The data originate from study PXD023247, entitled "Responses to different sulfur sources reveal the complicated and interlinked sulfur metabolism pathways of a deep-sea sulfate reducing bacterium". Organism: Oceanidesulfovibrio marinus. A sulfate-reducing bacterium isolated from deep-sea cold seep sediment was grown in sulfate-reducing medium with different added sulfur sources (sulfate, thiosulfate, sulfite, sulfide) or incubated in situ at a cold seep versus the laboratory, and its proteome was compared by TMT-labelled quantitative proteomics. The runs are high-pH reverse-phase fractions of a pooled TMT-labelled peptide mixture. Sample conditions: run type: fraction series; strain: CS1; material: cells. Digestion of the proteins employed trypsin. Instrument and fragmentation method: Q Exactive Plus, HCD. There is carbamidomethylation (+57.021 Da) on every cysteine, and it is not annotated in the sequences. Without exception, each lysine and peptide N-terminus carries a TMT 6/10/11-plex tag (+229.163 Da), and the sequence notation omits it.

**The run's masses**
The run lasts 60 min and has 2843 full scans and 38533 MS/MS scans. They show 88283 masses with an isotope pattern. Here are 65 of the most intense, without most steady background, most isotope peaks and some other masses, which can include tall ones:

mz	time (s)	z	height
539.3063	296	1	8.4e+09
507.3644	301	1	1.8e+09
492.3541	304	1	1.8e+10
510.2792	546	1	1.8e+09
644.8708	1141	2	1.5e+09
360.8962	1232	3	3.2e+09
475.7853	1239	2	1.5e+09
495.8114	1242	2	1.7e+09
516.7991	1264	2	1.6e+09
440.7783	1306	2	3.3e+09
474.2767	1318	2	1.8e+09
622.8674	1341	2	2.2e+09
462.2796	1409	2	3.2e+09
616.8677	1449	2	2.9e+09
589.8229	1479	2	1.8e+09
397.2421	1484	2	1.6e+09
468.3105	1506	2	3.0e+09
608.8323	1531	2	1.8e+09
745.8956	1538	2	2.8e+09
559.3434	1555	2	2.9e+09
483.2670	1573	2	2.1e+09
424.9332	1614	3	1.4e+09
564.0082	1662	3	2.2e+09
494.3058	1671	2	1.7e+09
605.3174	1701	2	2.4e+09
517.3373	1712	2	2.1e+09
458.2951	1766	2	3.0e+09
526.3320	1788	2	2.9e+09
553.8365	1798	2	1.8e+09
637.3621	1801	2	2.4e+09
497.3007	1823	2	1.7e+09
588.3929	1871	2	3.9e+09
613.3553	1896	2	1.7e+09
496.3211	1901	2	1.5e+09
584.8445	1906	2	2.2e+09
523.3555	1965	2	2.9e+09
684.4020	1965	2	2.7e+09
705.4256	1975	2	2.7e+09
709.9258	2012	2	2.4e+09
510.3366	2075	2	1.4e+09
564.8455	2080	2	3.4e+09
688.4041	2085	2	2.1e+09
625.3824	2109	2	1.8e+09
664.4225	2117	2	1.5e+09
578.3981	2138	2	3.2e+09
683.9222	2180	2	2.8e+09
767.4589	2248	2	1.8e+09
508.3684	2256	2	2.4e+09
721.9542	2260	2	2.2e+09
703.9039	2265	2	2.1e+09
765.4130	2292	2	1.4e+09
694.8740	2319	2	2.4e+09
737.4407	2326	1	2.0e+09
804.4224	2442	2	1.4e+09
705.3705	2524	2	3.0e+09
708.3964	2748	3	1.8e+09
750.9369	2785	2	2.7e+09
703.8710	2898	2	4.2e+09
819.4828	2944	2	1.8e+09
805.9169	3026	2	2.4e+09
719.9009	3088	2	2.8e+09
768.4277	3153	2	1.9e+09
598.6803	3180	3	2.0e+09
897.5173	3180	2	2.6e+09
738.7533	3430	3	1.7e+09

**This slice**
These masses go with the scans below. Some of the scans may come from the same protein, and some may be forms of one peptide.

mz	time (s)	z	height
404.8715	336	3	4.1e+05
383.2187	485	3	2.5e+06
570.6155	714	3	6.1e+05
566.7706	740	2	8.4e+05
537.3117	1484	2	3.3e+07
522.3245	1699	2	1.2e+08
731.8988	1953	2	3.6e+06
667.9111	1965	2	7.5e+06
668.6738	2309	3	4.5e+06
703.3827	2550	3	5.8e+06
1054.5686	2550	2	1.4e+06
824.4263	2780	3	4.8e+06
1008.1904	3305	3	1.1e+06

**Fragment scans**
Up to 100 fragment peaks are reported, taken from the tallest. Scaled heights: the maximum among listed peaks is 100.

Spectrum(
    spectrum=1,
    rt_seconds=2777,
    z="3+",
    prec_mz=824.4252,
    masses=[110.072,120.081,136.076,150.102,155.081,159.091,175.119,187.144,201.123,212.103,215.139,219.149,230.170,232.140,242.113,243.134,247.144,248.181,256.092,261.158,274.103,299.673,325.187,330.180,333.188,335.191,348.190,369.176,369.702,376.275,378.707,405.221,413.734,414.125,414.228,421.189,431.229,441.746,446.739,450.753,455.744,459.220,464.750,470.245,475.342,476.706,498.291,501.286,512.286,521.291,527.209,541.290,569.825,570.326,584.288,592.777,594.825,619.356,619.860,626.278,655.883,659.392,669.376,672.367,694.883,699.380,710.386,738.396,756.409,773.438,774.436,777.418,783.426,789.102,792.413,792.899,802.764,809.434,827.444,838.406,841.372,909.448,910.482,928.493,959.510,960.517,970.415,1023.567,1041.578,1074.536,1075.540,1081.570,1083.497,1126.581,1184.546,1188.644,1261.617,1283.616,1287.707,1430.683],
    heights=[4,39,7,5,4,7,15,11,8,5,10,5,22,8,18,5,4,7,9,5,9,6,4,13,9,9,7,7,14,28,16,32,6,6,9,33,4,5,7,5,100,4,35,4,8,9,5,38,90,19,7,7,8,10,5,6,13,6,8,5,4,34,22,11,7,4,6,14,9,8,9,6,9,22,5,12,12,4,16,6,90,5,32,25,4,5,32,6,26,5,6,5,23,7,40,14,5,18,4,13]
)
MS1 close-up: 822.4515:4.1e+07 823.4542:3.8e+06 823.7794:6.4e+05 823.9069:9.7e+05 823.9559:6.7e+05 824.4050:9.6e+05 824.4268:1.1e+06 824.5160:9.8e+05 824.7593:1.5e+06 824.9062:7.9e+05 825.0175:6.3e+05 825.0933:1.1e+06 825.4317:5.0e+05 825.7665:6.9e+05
Hits:
- GVDPASATLFVTLEPCNHTGR (0.99)
From: Riboflavin biosynthesis protein RibD (ribD, A0ABX6NDG7)
Peaks accounted for: 175.119: y1, 232.140: y2, 333.188: y3, 470.245: y4, 584.288: y5, 841.372: y7, 421.189: y7²⁺, 970.415: y8, 1083.497: y9, 1184.546: y10, 592.777: y10²⁺, 1283.616: y11, 1430.683: y12, 501.286: b3, 669.376: b5, 756.409: b6, 827.444: b7, 928.493: b8, 1041.578: b9, 1188.644: b10, 1287.707: b11, 476.706: y8-H2O²⁺, 738.396: b6-H2O, 809.434: b7-H2O, 910.482: b8-H2O, 1023.567: b9-H2O, 330.180: int(FVT-H2O), 348.190: int(FVT), 110.072: immonium H, 120.081: immonium F, 230.170: cleaved tag

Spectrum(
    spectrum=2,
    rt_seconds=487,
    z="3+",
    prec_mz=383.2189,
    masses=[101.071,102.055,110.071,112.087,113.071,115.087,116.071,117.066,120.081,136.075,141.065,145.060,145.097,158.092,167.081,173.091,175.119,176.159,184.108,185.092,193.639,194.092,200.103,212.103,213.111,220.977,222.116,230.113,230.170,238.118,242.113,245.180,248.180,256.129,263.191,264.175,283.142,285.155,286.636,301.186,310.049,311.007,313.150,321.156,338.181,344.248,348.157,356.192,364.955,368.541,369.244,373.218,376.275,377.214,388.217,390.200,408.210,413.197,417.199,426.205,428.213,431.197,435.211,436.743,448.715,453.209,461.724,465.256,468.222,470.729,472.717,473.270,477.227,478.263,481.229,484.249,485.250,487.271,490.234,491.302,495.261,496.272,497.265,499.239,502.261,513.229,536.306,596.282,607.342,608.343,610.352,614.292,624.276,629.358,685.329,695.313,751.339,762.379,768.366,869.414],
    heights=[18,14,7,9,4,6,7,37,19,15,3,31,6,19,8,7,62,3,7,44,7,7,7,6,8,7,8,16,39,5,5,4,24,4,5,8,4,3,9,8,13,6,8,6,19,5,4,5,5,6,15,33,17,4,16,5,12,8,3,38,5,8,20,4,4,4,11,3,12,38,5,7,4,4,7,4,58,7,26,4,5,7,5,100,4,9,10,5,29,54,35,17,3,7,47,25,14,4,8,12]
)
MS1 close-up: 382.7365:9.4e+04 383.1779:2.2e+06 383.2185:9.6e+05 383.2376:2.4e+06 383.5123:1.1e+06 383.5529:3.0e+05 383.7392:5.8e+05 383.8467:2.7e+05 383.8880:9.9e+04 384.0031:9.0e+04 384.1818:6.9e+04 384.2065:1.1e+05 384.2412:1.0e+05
Hits:
- RPYEPTR (0.90)
From: DMSO reductase (E8L03_07050, A0ABX6NGH7)
Peaks accounted for: 175.119: y1, 373.218: y3, 502.261: y4, 762.379: y6, 193.639: b1²⁺, 388.217: b4²⁺, 436.743: b5²⁺, 487.271: b6²⁺, 158.092: y1-NH3, 356.192: y3-NH3, 484.249: y4-H2O, 629.358: b3-NH3, 478.263: b6-H2O²⁺, 377.214: precursor-H2O³⁺, 102.055: immonium E, 112.087: immonium R-NH3, 136.075: immonium Y, 230.170: cleaved tag

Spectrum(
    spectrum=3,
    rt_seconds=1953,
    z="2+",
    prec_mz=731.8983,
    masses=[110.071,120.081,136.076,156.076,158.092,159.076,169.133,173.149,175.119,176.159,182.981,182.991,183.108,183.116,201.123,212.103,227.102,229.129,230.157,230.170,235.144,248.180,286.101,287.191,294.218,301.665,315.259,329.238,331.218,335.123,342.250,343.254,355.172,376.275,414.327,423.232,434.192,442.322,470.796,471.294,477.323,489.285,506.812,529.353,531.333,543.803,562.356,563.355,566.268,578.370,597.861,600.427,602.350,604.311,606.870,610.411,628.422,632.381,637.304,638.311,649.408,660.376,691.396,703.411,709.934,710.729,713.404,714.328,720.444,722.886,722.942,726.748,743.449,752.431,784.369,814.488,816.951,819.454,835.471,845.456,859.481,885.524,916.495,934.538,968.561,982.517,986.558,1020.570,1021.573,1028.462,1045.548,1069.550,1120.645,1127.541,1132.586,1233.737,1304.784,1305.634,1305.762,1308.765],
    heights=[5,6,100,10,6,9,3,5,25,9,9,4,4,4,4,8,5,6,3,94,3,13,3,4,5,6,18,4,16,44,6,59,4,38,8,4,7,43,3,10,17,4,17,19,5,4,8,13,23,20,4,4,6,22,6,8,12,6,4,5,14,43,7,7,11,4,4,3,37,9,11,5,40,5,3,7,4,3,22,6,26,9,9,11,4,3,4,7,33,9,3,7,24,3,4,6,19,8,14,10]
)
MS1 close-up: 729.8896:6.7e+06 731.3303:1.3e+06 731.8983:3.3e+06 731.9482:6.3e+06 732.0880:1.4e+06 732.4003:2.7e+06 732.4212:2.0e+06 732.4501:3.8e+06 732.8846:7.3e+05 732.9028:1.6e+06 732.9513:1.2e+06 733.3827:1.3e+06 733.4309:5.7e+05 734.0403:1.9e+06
Hits:
- TSADGALALGMAR (0.85)
- something else (0.15)
From: DMSO reductase (E8L03_07050, A0ABX6NGH7)
Peaks accounted for: 175.119: y1, 859.481: y9, 1045.548: y11, 1132.586: y12, 331.218: b1, 489.285: b3, 604.311: b4, 845.456: b7, 916.495: b8, 158.092: y1-NH3, 229.129: y2-NH3, 722.886: precursor-H2O²⁺, 230.170: cleaved tag
Probably co-isolated: LVSVDAATTK, 2+, precursor 731.95. Ions: 376.275: y1, 442.322: b2, 477.323: y2, 529.353: b3, 578.370: y3, 628.422: b4, 649.408: y4, 720.444: y5, 743.449: b5, 814.488: b6, 835.471: y6, 885.524: b7, 934.538: y7, 1021.573: y8, 1120.645: y9

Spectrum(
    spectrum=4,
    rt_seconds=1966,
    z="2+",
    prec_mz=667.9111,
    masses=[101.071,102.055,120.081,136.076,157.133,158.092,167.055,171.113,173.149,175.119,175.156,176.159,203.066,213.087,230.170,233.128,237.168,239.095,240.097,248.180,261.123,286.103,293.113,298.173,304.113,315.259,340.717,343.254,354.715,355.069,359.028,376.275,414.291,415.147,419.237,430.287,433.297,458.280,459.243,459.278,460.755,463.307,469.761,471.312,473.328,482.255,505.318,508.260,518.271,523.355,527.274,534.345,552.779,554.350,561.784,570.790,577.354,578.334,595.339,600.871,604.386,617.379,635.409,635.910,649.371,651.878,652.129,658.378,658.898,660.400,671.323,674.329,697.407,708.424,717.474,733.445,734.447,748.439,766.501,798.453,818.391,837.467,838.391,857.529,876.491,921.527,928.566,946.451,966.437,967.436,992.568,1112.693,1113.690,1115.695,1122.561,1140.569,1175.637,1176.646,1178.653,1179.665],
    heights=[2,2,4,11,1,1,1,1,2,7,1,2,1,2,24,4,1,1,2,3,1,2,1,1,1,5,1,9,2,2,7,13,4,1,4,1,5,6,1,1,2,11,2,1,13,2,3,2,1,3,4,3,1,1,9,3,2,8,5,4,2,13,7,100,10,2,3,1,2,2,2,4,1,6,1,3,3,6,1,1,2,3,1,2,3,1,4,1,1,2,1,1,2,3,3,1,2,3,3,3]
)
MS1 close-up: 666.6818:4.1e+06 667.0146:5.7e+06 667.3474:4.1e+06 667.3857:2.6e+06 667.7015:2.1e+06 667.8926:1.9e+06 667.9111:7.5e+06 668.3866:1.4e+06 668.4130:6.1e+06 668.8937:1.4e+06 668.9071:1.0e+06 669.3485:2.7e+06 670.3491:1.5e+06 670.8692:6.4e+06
Hits:
- IAGM(+15.99)LVEK (0.90)
From: Divalent-cation tolerance protein CutA (DQK91_09385, A0A6P1ZGH3)
Peaks accounted for: 376.275: y1, 505.318: y2, 604.386: y3, 717.474: y4, 921.527: y6, 992.568: y7, 343.254: b1, 414.291: b2, 471.312: b3, 857.529: y6-CH4SO, 928.566: y7-CH4SO, 554.350: b4-CH4SO, 766.501: b6-CH4SO, 315.259: a1, 635.910: precursor-CH4SO²⁺, 658.898: precursor-H2O²⁺, 102.055: immonium E, 230.170: cleaved tag

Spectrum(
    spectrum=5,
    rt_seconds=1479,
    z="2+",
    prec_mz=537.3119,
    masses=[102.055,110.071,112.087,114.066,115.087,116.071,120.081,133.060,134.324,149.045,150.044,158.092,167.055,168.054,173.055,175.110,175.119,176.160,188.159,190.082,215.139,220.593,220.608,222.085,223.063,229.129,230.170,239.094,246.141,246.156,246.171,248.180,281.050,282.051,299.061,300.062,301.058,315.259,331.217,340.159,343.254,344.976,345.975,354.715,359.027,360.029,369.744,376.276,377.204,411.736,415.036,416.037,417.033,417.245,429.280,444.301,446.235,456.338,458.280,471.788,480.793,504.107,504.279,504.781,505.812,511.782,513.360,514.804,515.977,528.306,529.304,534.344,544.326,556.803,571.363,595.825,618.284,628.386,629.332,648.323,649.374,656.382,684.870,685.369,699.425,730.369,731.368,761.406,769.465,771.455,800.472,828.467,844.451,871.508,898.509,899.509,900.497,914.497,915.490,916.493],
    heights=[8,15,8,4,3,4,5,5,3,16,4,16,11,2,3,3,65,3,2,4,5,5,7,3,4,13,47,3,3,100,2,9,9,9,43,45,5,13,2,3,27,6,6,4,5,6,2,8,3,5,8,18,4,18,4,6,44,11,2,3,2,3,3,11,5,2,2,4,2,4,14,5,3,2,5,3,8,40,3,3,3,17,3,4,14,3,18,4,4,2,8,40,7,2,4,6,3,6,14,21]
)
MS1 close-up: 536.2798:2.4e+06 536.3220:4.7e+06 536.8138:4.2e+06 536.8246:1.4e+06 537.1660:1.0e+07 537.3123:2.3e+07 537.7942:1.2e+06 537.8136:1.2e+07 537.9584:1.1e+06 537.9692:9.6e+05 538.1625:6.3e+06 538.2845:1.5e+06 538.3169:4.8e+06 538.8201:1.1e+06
Hits:
- LLGDAEAR (0.99)
From: Riboflavin biosynthesis protein RibD (ribD, A0ABX6NDG7)
Peaks accounted for: 175.119: y1, 246.156: y2, 446.235: y4, 618.284: y6, 731.368: y7, 343.254: b1, 456.338: b2, 513.360: b3, 628.386: b4, 699.425: b5, 828.467: b6, 899.509: b7, 158.092: y1-NH3, 229.129: y2-NH3, 315.259: a1, 800.472: a6, 871.508: a7, 528.306: precursor-H2O²⁺, 173.055: int(GD), 102.055: immonium E, 112.087: immonium R-NH3, 230.170: cleaved tag

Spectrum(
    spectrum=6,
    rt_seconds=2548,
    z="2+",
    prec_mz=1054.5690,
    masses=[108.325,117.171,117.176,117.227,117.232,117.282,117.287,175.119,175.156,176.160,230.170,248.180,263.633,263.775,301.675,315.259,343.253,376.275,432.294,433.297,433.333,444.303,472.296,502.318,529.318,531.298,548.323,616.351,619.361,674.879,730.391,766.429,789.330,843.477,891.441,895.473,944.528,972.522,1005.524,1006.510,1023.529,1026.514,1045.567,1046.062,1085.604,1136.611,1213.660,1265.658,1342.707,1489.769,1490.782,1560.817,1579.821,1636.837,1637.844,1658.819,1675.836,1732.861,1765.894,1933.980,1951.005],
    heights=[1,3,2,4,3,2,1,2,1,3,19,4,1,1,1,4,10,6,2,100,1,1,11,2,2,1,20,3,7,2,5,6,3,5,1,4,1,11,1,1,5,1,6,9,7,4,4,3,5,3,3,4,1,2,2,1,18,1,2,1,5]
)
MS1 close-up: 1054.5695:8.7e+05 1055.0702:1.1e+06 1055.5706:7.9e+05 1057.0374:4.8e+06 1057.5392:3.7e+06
Hits:
- IEGSNLEIQEFAN(+0.98)GK (0.99)
From: Uncharacterized protein (E8L03_09995, A0ABX6NGH8)
Peaks accounted for: 376.275: y1, 433.297: y2, 548.323: y3, 619.361: y4, 766.429: y5, 895.473: y6, 1023.529: y7, 1136.611: y8, 1265.658: y9, 1579.821: y12, 1636.837: y13, 1765.894: y14, 343.253: b1, 472.296: b2, 529.318: b3, 616.351: b4, 730.391: b5, 843.477: b6, 972.522: b7, 1085.604: b8, 1213.660: b9, 1342.707: b10, 1489.769: b11, 1560.817: b12, 1675.836: b13, 1732.861: b14, 531.298: y3-NH3, 1005.524: y7-H2O, 1006.510: y7-NH3, 1658.819: b13-NH3, 315.259: a1, 444.303: a2, 944.528: a7, 1045.567: precursor-H2O²⁺, 1046.062: precursor-NH3²⁺, 230.170: cleaved tag, 1490.782: b11 M+1, 1637.844: y13 M+1

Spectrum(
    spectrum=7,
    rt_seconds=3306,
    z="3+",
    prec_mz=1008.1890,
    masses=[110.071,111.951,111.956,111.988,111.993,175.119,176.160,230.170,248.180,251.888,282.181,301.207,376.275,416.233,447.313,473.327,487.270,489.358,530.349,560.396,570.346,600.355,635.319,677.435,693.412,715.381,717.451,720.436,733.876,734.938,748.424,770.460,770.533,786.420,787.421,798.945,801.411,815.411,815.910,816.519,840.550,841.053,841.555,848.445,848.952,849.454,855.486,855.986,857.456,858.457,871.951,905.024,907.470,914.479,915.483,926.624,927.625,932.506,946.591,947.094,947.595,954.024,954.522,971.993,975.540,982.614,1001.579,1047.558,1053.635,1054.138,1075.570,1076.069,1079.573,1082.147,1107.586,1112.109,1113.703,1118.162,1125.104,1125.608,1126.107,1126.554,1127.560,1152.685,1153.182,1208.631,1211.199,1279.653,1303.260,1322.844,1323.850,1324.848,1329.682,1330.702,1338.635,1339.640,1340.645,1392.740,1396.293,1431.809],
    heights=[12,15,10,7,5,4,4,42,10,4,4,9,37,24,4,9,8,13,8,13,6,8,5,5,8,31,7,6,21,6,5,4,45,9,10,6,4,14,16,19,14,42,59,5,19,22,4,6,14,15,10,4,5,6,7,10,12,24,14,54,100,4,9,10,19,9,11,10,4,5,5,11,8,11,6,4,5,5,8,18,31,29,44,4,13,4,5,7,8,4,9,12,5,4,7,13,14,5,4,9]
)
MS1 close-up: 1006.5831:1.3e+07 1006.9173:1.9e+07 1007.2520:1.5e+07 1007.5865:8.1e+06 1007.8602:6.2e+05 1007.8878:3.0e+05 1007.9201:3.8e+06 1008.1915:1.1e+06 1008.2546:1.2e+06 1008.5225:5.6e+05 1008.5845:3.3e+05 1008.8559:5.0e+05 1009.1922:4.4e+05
Hits:
- GLFVAVPGDDEHYIAEFPDLCAK as its M+1 isotope (0.98)
From: Glycerol-3-phosphate dehydrogenase (glpA, A0ABX6NLC3)
Peaks accounted for: 376.275: y1, 447.313: y2, 720.436: y4, 932.506: y6, 1079.573: y7, 1208.631: y8, 1279.653: y9, 1392.740: y10, 717.451: b5, 816.519: b6, 1329.682: b11, 733.876: b12²⁺, 815.411: b13²⁺, 871.951: b14²⁺, 907.470: b15²⁺, 971.993: b16²⁺, 915.483: y6-NH3, 110.071: immonium H, 230.170: cleaved tag, 815.910: b13²⁺ M+1

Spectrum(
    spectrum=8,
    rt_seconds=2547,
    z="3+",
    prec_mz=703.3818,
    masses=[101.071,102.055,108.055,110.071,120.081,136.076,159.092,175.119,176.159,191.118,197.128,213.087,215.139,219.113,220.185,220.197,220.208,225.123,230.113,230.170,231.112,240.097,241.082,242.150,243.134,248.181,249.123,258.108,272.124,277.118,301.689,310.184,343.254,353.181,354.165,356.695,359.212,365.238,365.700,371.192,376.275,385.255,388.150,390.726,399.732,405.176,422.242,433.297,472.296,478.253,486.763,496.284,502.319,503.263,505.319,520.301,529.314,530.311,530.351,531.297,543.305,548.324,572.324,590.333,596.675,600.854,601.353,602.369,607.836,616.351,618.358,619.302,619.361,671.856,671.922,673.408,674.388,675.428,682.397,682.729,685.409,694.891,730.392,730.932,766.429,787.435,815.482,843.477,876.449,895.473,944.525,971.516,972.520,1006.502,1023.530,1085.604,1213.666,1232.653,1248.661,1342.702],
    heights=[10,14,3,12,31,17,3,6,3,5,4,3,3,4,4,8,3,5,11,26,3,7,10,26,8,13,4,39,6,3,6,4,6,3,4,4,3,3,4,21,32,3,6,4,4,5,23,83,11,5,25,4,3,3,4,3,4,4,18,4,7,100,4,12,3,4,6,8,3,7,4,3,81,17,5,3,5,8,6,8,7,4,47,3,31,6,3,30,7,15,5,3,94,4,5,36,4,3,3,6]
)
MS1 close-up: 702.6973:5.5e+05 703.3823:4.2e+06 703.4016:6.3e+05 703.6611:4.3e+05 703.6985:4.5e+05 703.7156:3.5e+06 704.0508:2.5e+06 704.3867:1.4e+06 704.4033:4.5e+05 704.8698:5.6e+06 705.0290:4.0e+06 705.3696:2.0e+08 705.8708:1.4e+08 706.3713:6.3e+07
The same neutral mass as scan 6, in a different charge state and at about the same time. Recurring here: scan 6's b10, y1, y2, y3, y4, y5, y6 and y7.
Hits:
- IEGSNLEIQEFAN(+0.98)GK (0.99)
From: Uncharacterized protein (E8L03_09995, A0ABX6NGH8)
Peaks accounted for: 376.275: y1, 433.297: y2, 548.324: y3, 619.361: y4, 310.184: y4²⁺, 766.429: y5, 895.473: y6, 1023.530: y7, 343.254: b1, 472.296: b2, 529.314: b3, 616.351: b4, 730.392: b5, 843.477: b6, 972.520: b7, 1085.604: b8, 1213.666: b9, 1342.702: b10, 530.311: y3-H2O, 531.297: y3-NH3, 601.353: y4-H2O, 1006.502: y7-NH3, 503.263: y7-H2O²⁺, 815.482: a6, 944.525: a7, 191.118: int(FA-CO), 215.139: int(LE-CO), 219.113: int(FA), 225.123: int(LE-H2O), 230.113: int(QE-CO), 240.097: int(QE-H2O), 242.150: int(IQ), 243.134: int(LE), 249.123: int(EF-CO), 258.108: int(QE), 277.118: int(EF), 353.181: int(EIQ-H2O), 371.192: int(EIQ), 405.176: int(QEF), 101.071: immonium Q, 102.055: immonium E, 120.081: immonium F, 230.170: cleaved tag

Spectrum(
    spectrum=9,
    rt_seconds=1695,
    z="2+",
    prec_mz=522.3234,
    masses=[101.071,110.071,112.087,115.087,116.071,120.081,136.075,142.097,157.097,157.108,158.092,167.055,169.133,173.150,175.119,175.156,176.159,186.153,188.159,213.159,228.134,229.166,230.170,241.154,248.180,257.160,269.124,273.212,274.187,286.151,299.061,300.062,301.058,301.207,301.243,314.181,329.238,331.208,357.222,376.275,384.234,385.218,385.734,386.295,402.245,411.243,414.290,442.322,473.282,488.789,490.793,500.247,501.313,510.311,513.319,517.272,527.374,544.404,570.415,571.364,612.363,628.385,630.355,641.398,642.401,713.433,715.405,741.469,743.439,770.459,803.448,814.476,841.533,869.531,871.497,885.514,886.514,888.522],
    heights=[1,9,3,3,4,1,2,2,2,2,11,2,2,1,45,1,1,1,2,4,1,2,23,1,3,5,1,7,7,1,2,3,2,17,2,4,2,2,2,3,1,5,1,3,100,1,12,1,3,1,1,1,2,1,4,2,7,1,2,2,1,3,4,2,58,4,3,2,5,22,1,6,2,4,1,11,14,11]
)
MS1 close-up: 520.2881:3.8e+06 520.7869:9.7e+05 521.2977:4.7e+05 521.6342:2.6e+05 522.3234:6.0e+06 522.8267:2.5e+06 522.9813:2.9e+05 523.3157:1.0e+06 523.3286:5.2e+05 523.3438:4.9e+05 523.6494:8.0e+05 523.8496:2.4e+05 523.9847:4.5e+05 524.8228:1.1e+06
Hits:
- AILDAGVR (0.99)
From: Riboflavin biosynthesis protein RibD (ribD, A0ABX6NDG7)
Peaks accounted for: 175.119: y1, 274.187: y2, 331.208: y3, 402.245: y4, 517.272: y5, 630.355: y6, 743.439: y7, 301.207: b1, 414.290: b2, 527.374: b3, 642.401: b4, 713.433: b5, 770.459: b6, 869.531: b7, 157.108: y1-H2O, 158.092: y1-NH3, 257.160: y2-NH3, 314.181: y3-NH3, 384.234: y4-H2O, 385.218: y4-NH3, 500.247: y5-NH3, 273.212: a1, 386.295: a2, 841.533: a7, 513.319: precursor-H2O²⁺, 157.097: int(GV), 228.134: int(AGV), 112.087: immonium R-NH3, 230.170: cleaved tag

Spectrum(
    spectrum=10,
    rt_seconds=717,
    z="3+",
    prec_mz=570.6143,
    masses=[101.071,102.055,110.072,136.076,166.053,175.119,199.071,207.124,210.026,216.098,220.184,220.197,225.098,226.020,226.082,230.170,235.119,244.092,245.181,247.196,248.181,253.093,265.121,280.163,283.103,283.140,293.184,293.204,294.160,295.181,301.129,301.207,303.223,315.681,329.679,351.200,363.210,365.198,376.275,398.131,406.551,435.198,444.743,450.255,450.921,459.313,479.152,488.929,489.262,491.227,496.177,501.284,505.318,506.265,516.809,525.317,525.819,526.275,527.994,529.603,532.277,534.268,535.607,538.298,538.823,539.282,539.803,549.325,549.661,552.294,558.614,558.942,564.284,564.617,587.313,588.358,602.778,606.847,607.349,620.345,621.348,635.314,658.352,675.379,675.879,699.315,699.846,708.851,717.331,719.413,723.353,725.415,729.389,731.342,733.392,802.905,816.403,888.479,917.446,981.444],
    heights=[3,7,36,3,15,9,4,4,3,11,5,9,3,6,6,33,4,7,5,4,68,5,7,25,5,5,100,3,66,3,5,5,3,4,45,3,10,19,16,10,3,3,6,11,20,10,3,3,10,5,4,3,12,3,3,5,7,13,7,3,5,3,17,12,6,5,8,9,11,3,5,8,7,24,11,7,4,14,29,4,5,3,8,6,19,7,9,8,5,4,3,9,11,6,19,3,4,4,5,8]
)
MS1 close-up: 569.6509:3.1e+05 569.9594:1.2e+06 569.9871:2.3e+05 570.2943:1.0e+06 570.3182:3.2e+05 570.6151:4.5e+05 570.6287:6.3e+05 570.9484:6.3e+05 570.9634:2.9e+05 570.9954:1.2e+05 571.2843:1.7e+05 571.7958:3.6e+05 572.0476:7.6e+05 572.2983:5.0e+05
Hits:
- GYHAAPGQPHAEVM(+15.99) (0.98)
From: Riboflavin biosynthesis protein RibD (ribD, A0ABX6NDG7)
Peaks accounted for: 166.053: y1, 265.121: y2, 699.315: y6, 981.444: y9, 491.227: y9²⁺, 450.255: b2, 587.313: b3, 294.160: b3²⁺, 658.352: b4, 329.679: b4²⁺, 729.389: b5, 365.198: b5²⁺, 506.265: b8²⁺, 723.353: b12²⁺, 635.314: y6-CH4SO, 917.446: y9-CH4SO, 564.617: precursor-H2O³⁺, 283.140: int(PGQ), 435.198: int(PHAE), 534.268: int(PHAEV), 101.071: immonium Q, 102.055: immonium E, 110.072: immonium H, 136.076: immonium Y, 230.170: cleaved tag

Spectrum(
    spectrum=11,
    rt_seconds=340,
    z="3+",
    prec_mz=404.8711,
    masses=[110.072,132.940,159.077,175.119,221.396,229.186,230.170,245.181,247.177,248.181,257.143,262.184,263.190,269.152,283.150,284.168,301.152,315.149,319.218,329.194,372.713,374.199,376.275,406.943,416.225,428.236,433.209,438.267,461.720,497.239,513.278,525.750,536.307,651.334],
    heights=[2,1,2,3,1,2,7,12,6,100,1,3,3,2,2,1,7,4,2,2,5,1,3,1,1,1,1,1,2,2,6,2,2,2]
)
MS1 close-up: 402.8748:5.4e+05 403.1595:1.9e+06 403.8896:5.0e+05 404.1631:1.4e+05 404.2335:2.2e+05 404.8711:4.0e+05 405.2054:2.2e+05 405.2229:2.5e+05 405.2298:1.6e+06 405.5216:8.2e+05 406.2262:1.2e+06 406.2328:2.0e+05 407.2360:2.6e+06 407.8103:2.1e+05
Hits:
- M(+15.99)DHAPSPGR (0.90)
From: AarF/ABC1/UbiB kinase family protein (DQK91_20570, A0A6P1ZCA6)
Peaks accounted for: 175.119: y1, 329.194: y3, 416.225: y4, 513.278: y5, 257.143: y5²⁺, 315.149: b3²⁺, 428.236: b2-CH4SO, 110.072: immonium H, 230.170: cleaved tag

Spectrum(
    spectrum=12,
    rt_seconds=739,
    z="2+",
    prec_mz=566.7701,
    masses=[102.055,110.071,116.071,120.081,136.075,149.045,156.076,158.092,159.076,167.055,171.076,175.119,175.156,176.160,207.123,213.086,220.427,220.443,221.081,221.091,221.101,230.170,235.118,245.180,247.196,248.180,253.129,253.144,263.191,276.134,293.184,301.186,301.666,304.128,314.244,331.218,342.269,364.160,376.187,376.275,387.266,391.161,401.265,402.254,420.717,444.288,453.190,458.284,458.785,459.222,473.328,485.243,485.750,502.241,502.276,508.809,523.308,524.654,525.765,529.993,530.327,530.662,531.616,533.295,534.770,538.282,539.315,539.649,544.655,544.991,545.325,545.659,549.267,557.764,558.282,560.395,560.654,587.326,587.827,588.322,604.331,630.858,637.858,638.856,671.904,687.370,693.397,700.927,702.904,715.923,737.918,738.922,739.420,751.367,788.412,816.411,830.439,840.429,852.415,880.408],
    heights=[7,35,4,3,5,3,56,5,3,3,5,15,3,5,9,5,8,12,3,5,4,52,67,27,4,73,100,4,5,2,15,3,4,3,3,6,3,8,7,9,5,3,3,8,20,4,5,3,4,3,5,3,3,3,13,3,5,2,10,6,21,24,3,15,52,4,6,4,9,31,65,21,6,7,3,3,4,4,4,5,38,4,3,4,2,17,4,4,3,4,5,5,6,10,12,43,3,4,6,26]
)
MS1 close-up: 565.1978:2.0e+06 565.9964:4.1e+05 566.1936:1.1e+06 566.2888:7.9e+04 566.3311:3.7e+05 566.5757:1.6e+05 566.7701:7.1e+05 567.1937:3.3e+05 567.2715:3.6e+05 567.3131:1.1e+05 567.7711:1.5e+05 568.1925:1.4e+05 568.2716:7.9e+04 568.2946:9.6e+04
Hits:
- TAMAM(+15.99)EPH (0.99)
From: Glycerol-3-phosphate dehydrogenase (glpA, A0ABX6NLC3)
Peaks accounted for: 156.076: y1, 253.129: y2, 331.218: b1, 402.254: b2, 533.295: b3, 604.331: b4, 751.367: b5, 880.408: b6, 235.118: y2-H2O, 364.160: y3-H2O, 687.370: b5-CH4SO, 816.411: b6-CH4SO, 852.415: a6, 534.770: precursor-CH4SO²⁺, 557.764: precursor-H2O²⁺, 102.055: immonium E, 110.071: immonium H, 230.170: cleaved tag

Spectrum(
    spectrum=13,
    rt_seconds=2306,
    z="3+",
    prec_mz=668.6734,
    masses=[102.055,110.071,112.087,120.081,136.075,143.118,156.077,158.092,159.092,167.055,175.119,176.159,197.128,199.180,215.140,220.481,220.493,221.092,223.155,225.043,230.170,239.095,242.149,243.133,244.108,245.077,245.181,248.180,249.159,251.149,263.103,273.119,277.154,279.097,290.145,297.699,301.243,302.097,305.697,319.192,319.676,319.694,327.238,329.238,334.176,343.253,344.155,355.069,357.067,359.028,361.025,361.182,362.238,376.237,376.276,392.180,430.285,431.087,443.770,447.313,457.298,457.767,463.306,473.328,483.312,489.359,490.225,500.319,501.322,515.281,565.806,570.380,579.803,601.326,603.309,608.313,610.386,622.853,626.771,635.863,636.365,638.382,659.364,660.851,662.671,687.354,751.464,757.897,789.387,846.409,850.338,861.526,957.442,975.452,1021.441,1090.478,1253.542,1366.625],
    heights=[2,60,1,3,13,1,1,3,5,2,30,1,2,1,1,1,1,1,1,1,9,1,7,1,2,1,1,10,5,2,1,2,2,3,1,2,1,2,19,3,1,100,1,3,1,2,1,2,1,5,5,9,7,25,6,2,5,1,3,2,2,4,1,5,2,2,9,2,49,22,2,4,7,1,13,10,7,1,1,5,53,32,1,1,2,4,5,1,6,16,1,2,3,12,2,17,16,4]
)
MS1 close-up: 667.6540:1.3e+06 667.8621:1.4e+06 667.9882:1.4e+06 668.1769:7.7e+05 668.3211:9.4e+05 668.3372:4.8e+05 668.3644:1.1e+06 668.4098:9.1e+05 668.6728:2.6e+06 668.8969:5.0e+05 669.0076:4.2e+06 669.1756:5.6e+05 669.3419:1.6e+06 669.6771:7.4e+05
Hits:
- VTAHLYDEGWLEADR (0.99)
From: Glycerol-3-phosphate dehydrogenase (glpA, A0ABX6NLC3)
Peaks accounted for: 175.119: y1, 290.145: y2, 361.182: y3, 490.225: y4, 603.309: y5, 789.387: y6, 846.409: y7, 975.452: y8, 1090.478: y9, 1253.542: y10, 1366.625: y11, 329.238: b1, 430.285: b2, 501.322: b3, 638.382: b4, 319.694: b4²⁺, 751.464: b5, 376.237: b5²⁺, 457.767: b6²⁺, 515.281: b7²⁺, 579.803: b8²⁺, 608.313: b9²⁺, 757.897: b11²⁺, 158.092: y1-NH3, 273.119: y2-NH3, 344.155: y3-NH3, 957.442: y8-H2O, 483.312: b3-H2O, 301.243: a1, 473.328: a3, 610.386: a4, 662.671: precursor-H2O³⁺, 215.140: int(LE-CO), 223.155: int(HL-CO), 243.133: int(LE), 244.108: int(GW), 245.077: int(DE), 249.159: int(LY-CO), 251.149: int(HL), 277.154: int(LY), 279.097: int(YD), 302.097: int(DEG), 392.180: int(LYD), 102.055: immonium E, 110.071: immonium H, 112.087: immonium R-NH3, 136.075: immonium Y, 159.092: immonium W, 230.170: cleaved tag

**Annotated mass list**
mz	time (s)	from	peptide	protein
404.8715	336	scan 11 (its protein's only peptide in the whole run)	M(+15.99)DHAPSPGR	AarF/ABC1/UbiB kinase family protein (A0A6P1ZCA6) (rests on one peptide)
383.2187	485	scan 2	RPYEPTR	DMSO reductase (A0ABX6NGH7)
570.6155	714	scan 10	GYHAAPGQPHAEVM(+15.99)	ribD
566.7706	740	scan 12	TAMAM(+15.99)EPH	glpA
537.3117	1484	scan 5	LLGDAEAR	ribD
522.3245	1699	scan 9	AILDAGVR	ribD
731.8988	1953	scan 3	TSADGALALGMAR	DMSO reductase (A0ABX6NGH7)
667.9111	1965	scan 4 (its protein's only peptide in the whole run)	IAGM(+15.99)LVEK	Divalent-cation tolerance protein CutA (A0A6P1ZGH3) (rests on one peptide)
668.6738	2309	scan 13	VTAHLYDEGWLEADR	glpA
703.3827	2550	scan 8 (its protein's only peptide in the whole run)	IEGSNLEIQEFAN(+0.98)GK	Uncharacterized protein (A0ABX6NGH8) (rests on one peptide)
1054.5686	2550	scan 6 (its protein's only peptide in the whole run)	IEGSNLEIQEFAN(+0.98)GK	Uncharacterized protein (A0ABX6NGH8) (rests on one peptide)
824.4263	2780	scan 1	GVDPASATLFVTLEPCNHTGR	ribD
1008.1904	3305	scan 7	GLFVAVPGDDEHYIAEFPDLCAK as its M+1 isotope	glpA

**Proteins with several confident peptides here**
- Scans 1, 5, 9 and 10: 4 peptides of Riboflavin biosynthesis protein RibD (ribD, A0ABX6NDG7). These scans cover residues 62-75, 84-104, 111-118 and 356-363 of its 401 residues.
- Scans 2 and 3: 2 peptides of DMSO reductase (E8L03_07050, A0ABX6NGH7). These scans cover residues 107-113 and 270-282 of its 758 residues.
- Scans 7, 12 and 13: 3 peptides of Glycerol-3-phosphate dehydrogenase (glpA, A0ABX6NLC3). These scans cover residues 88-110, 122-129 and 468-482 of its 527 residues.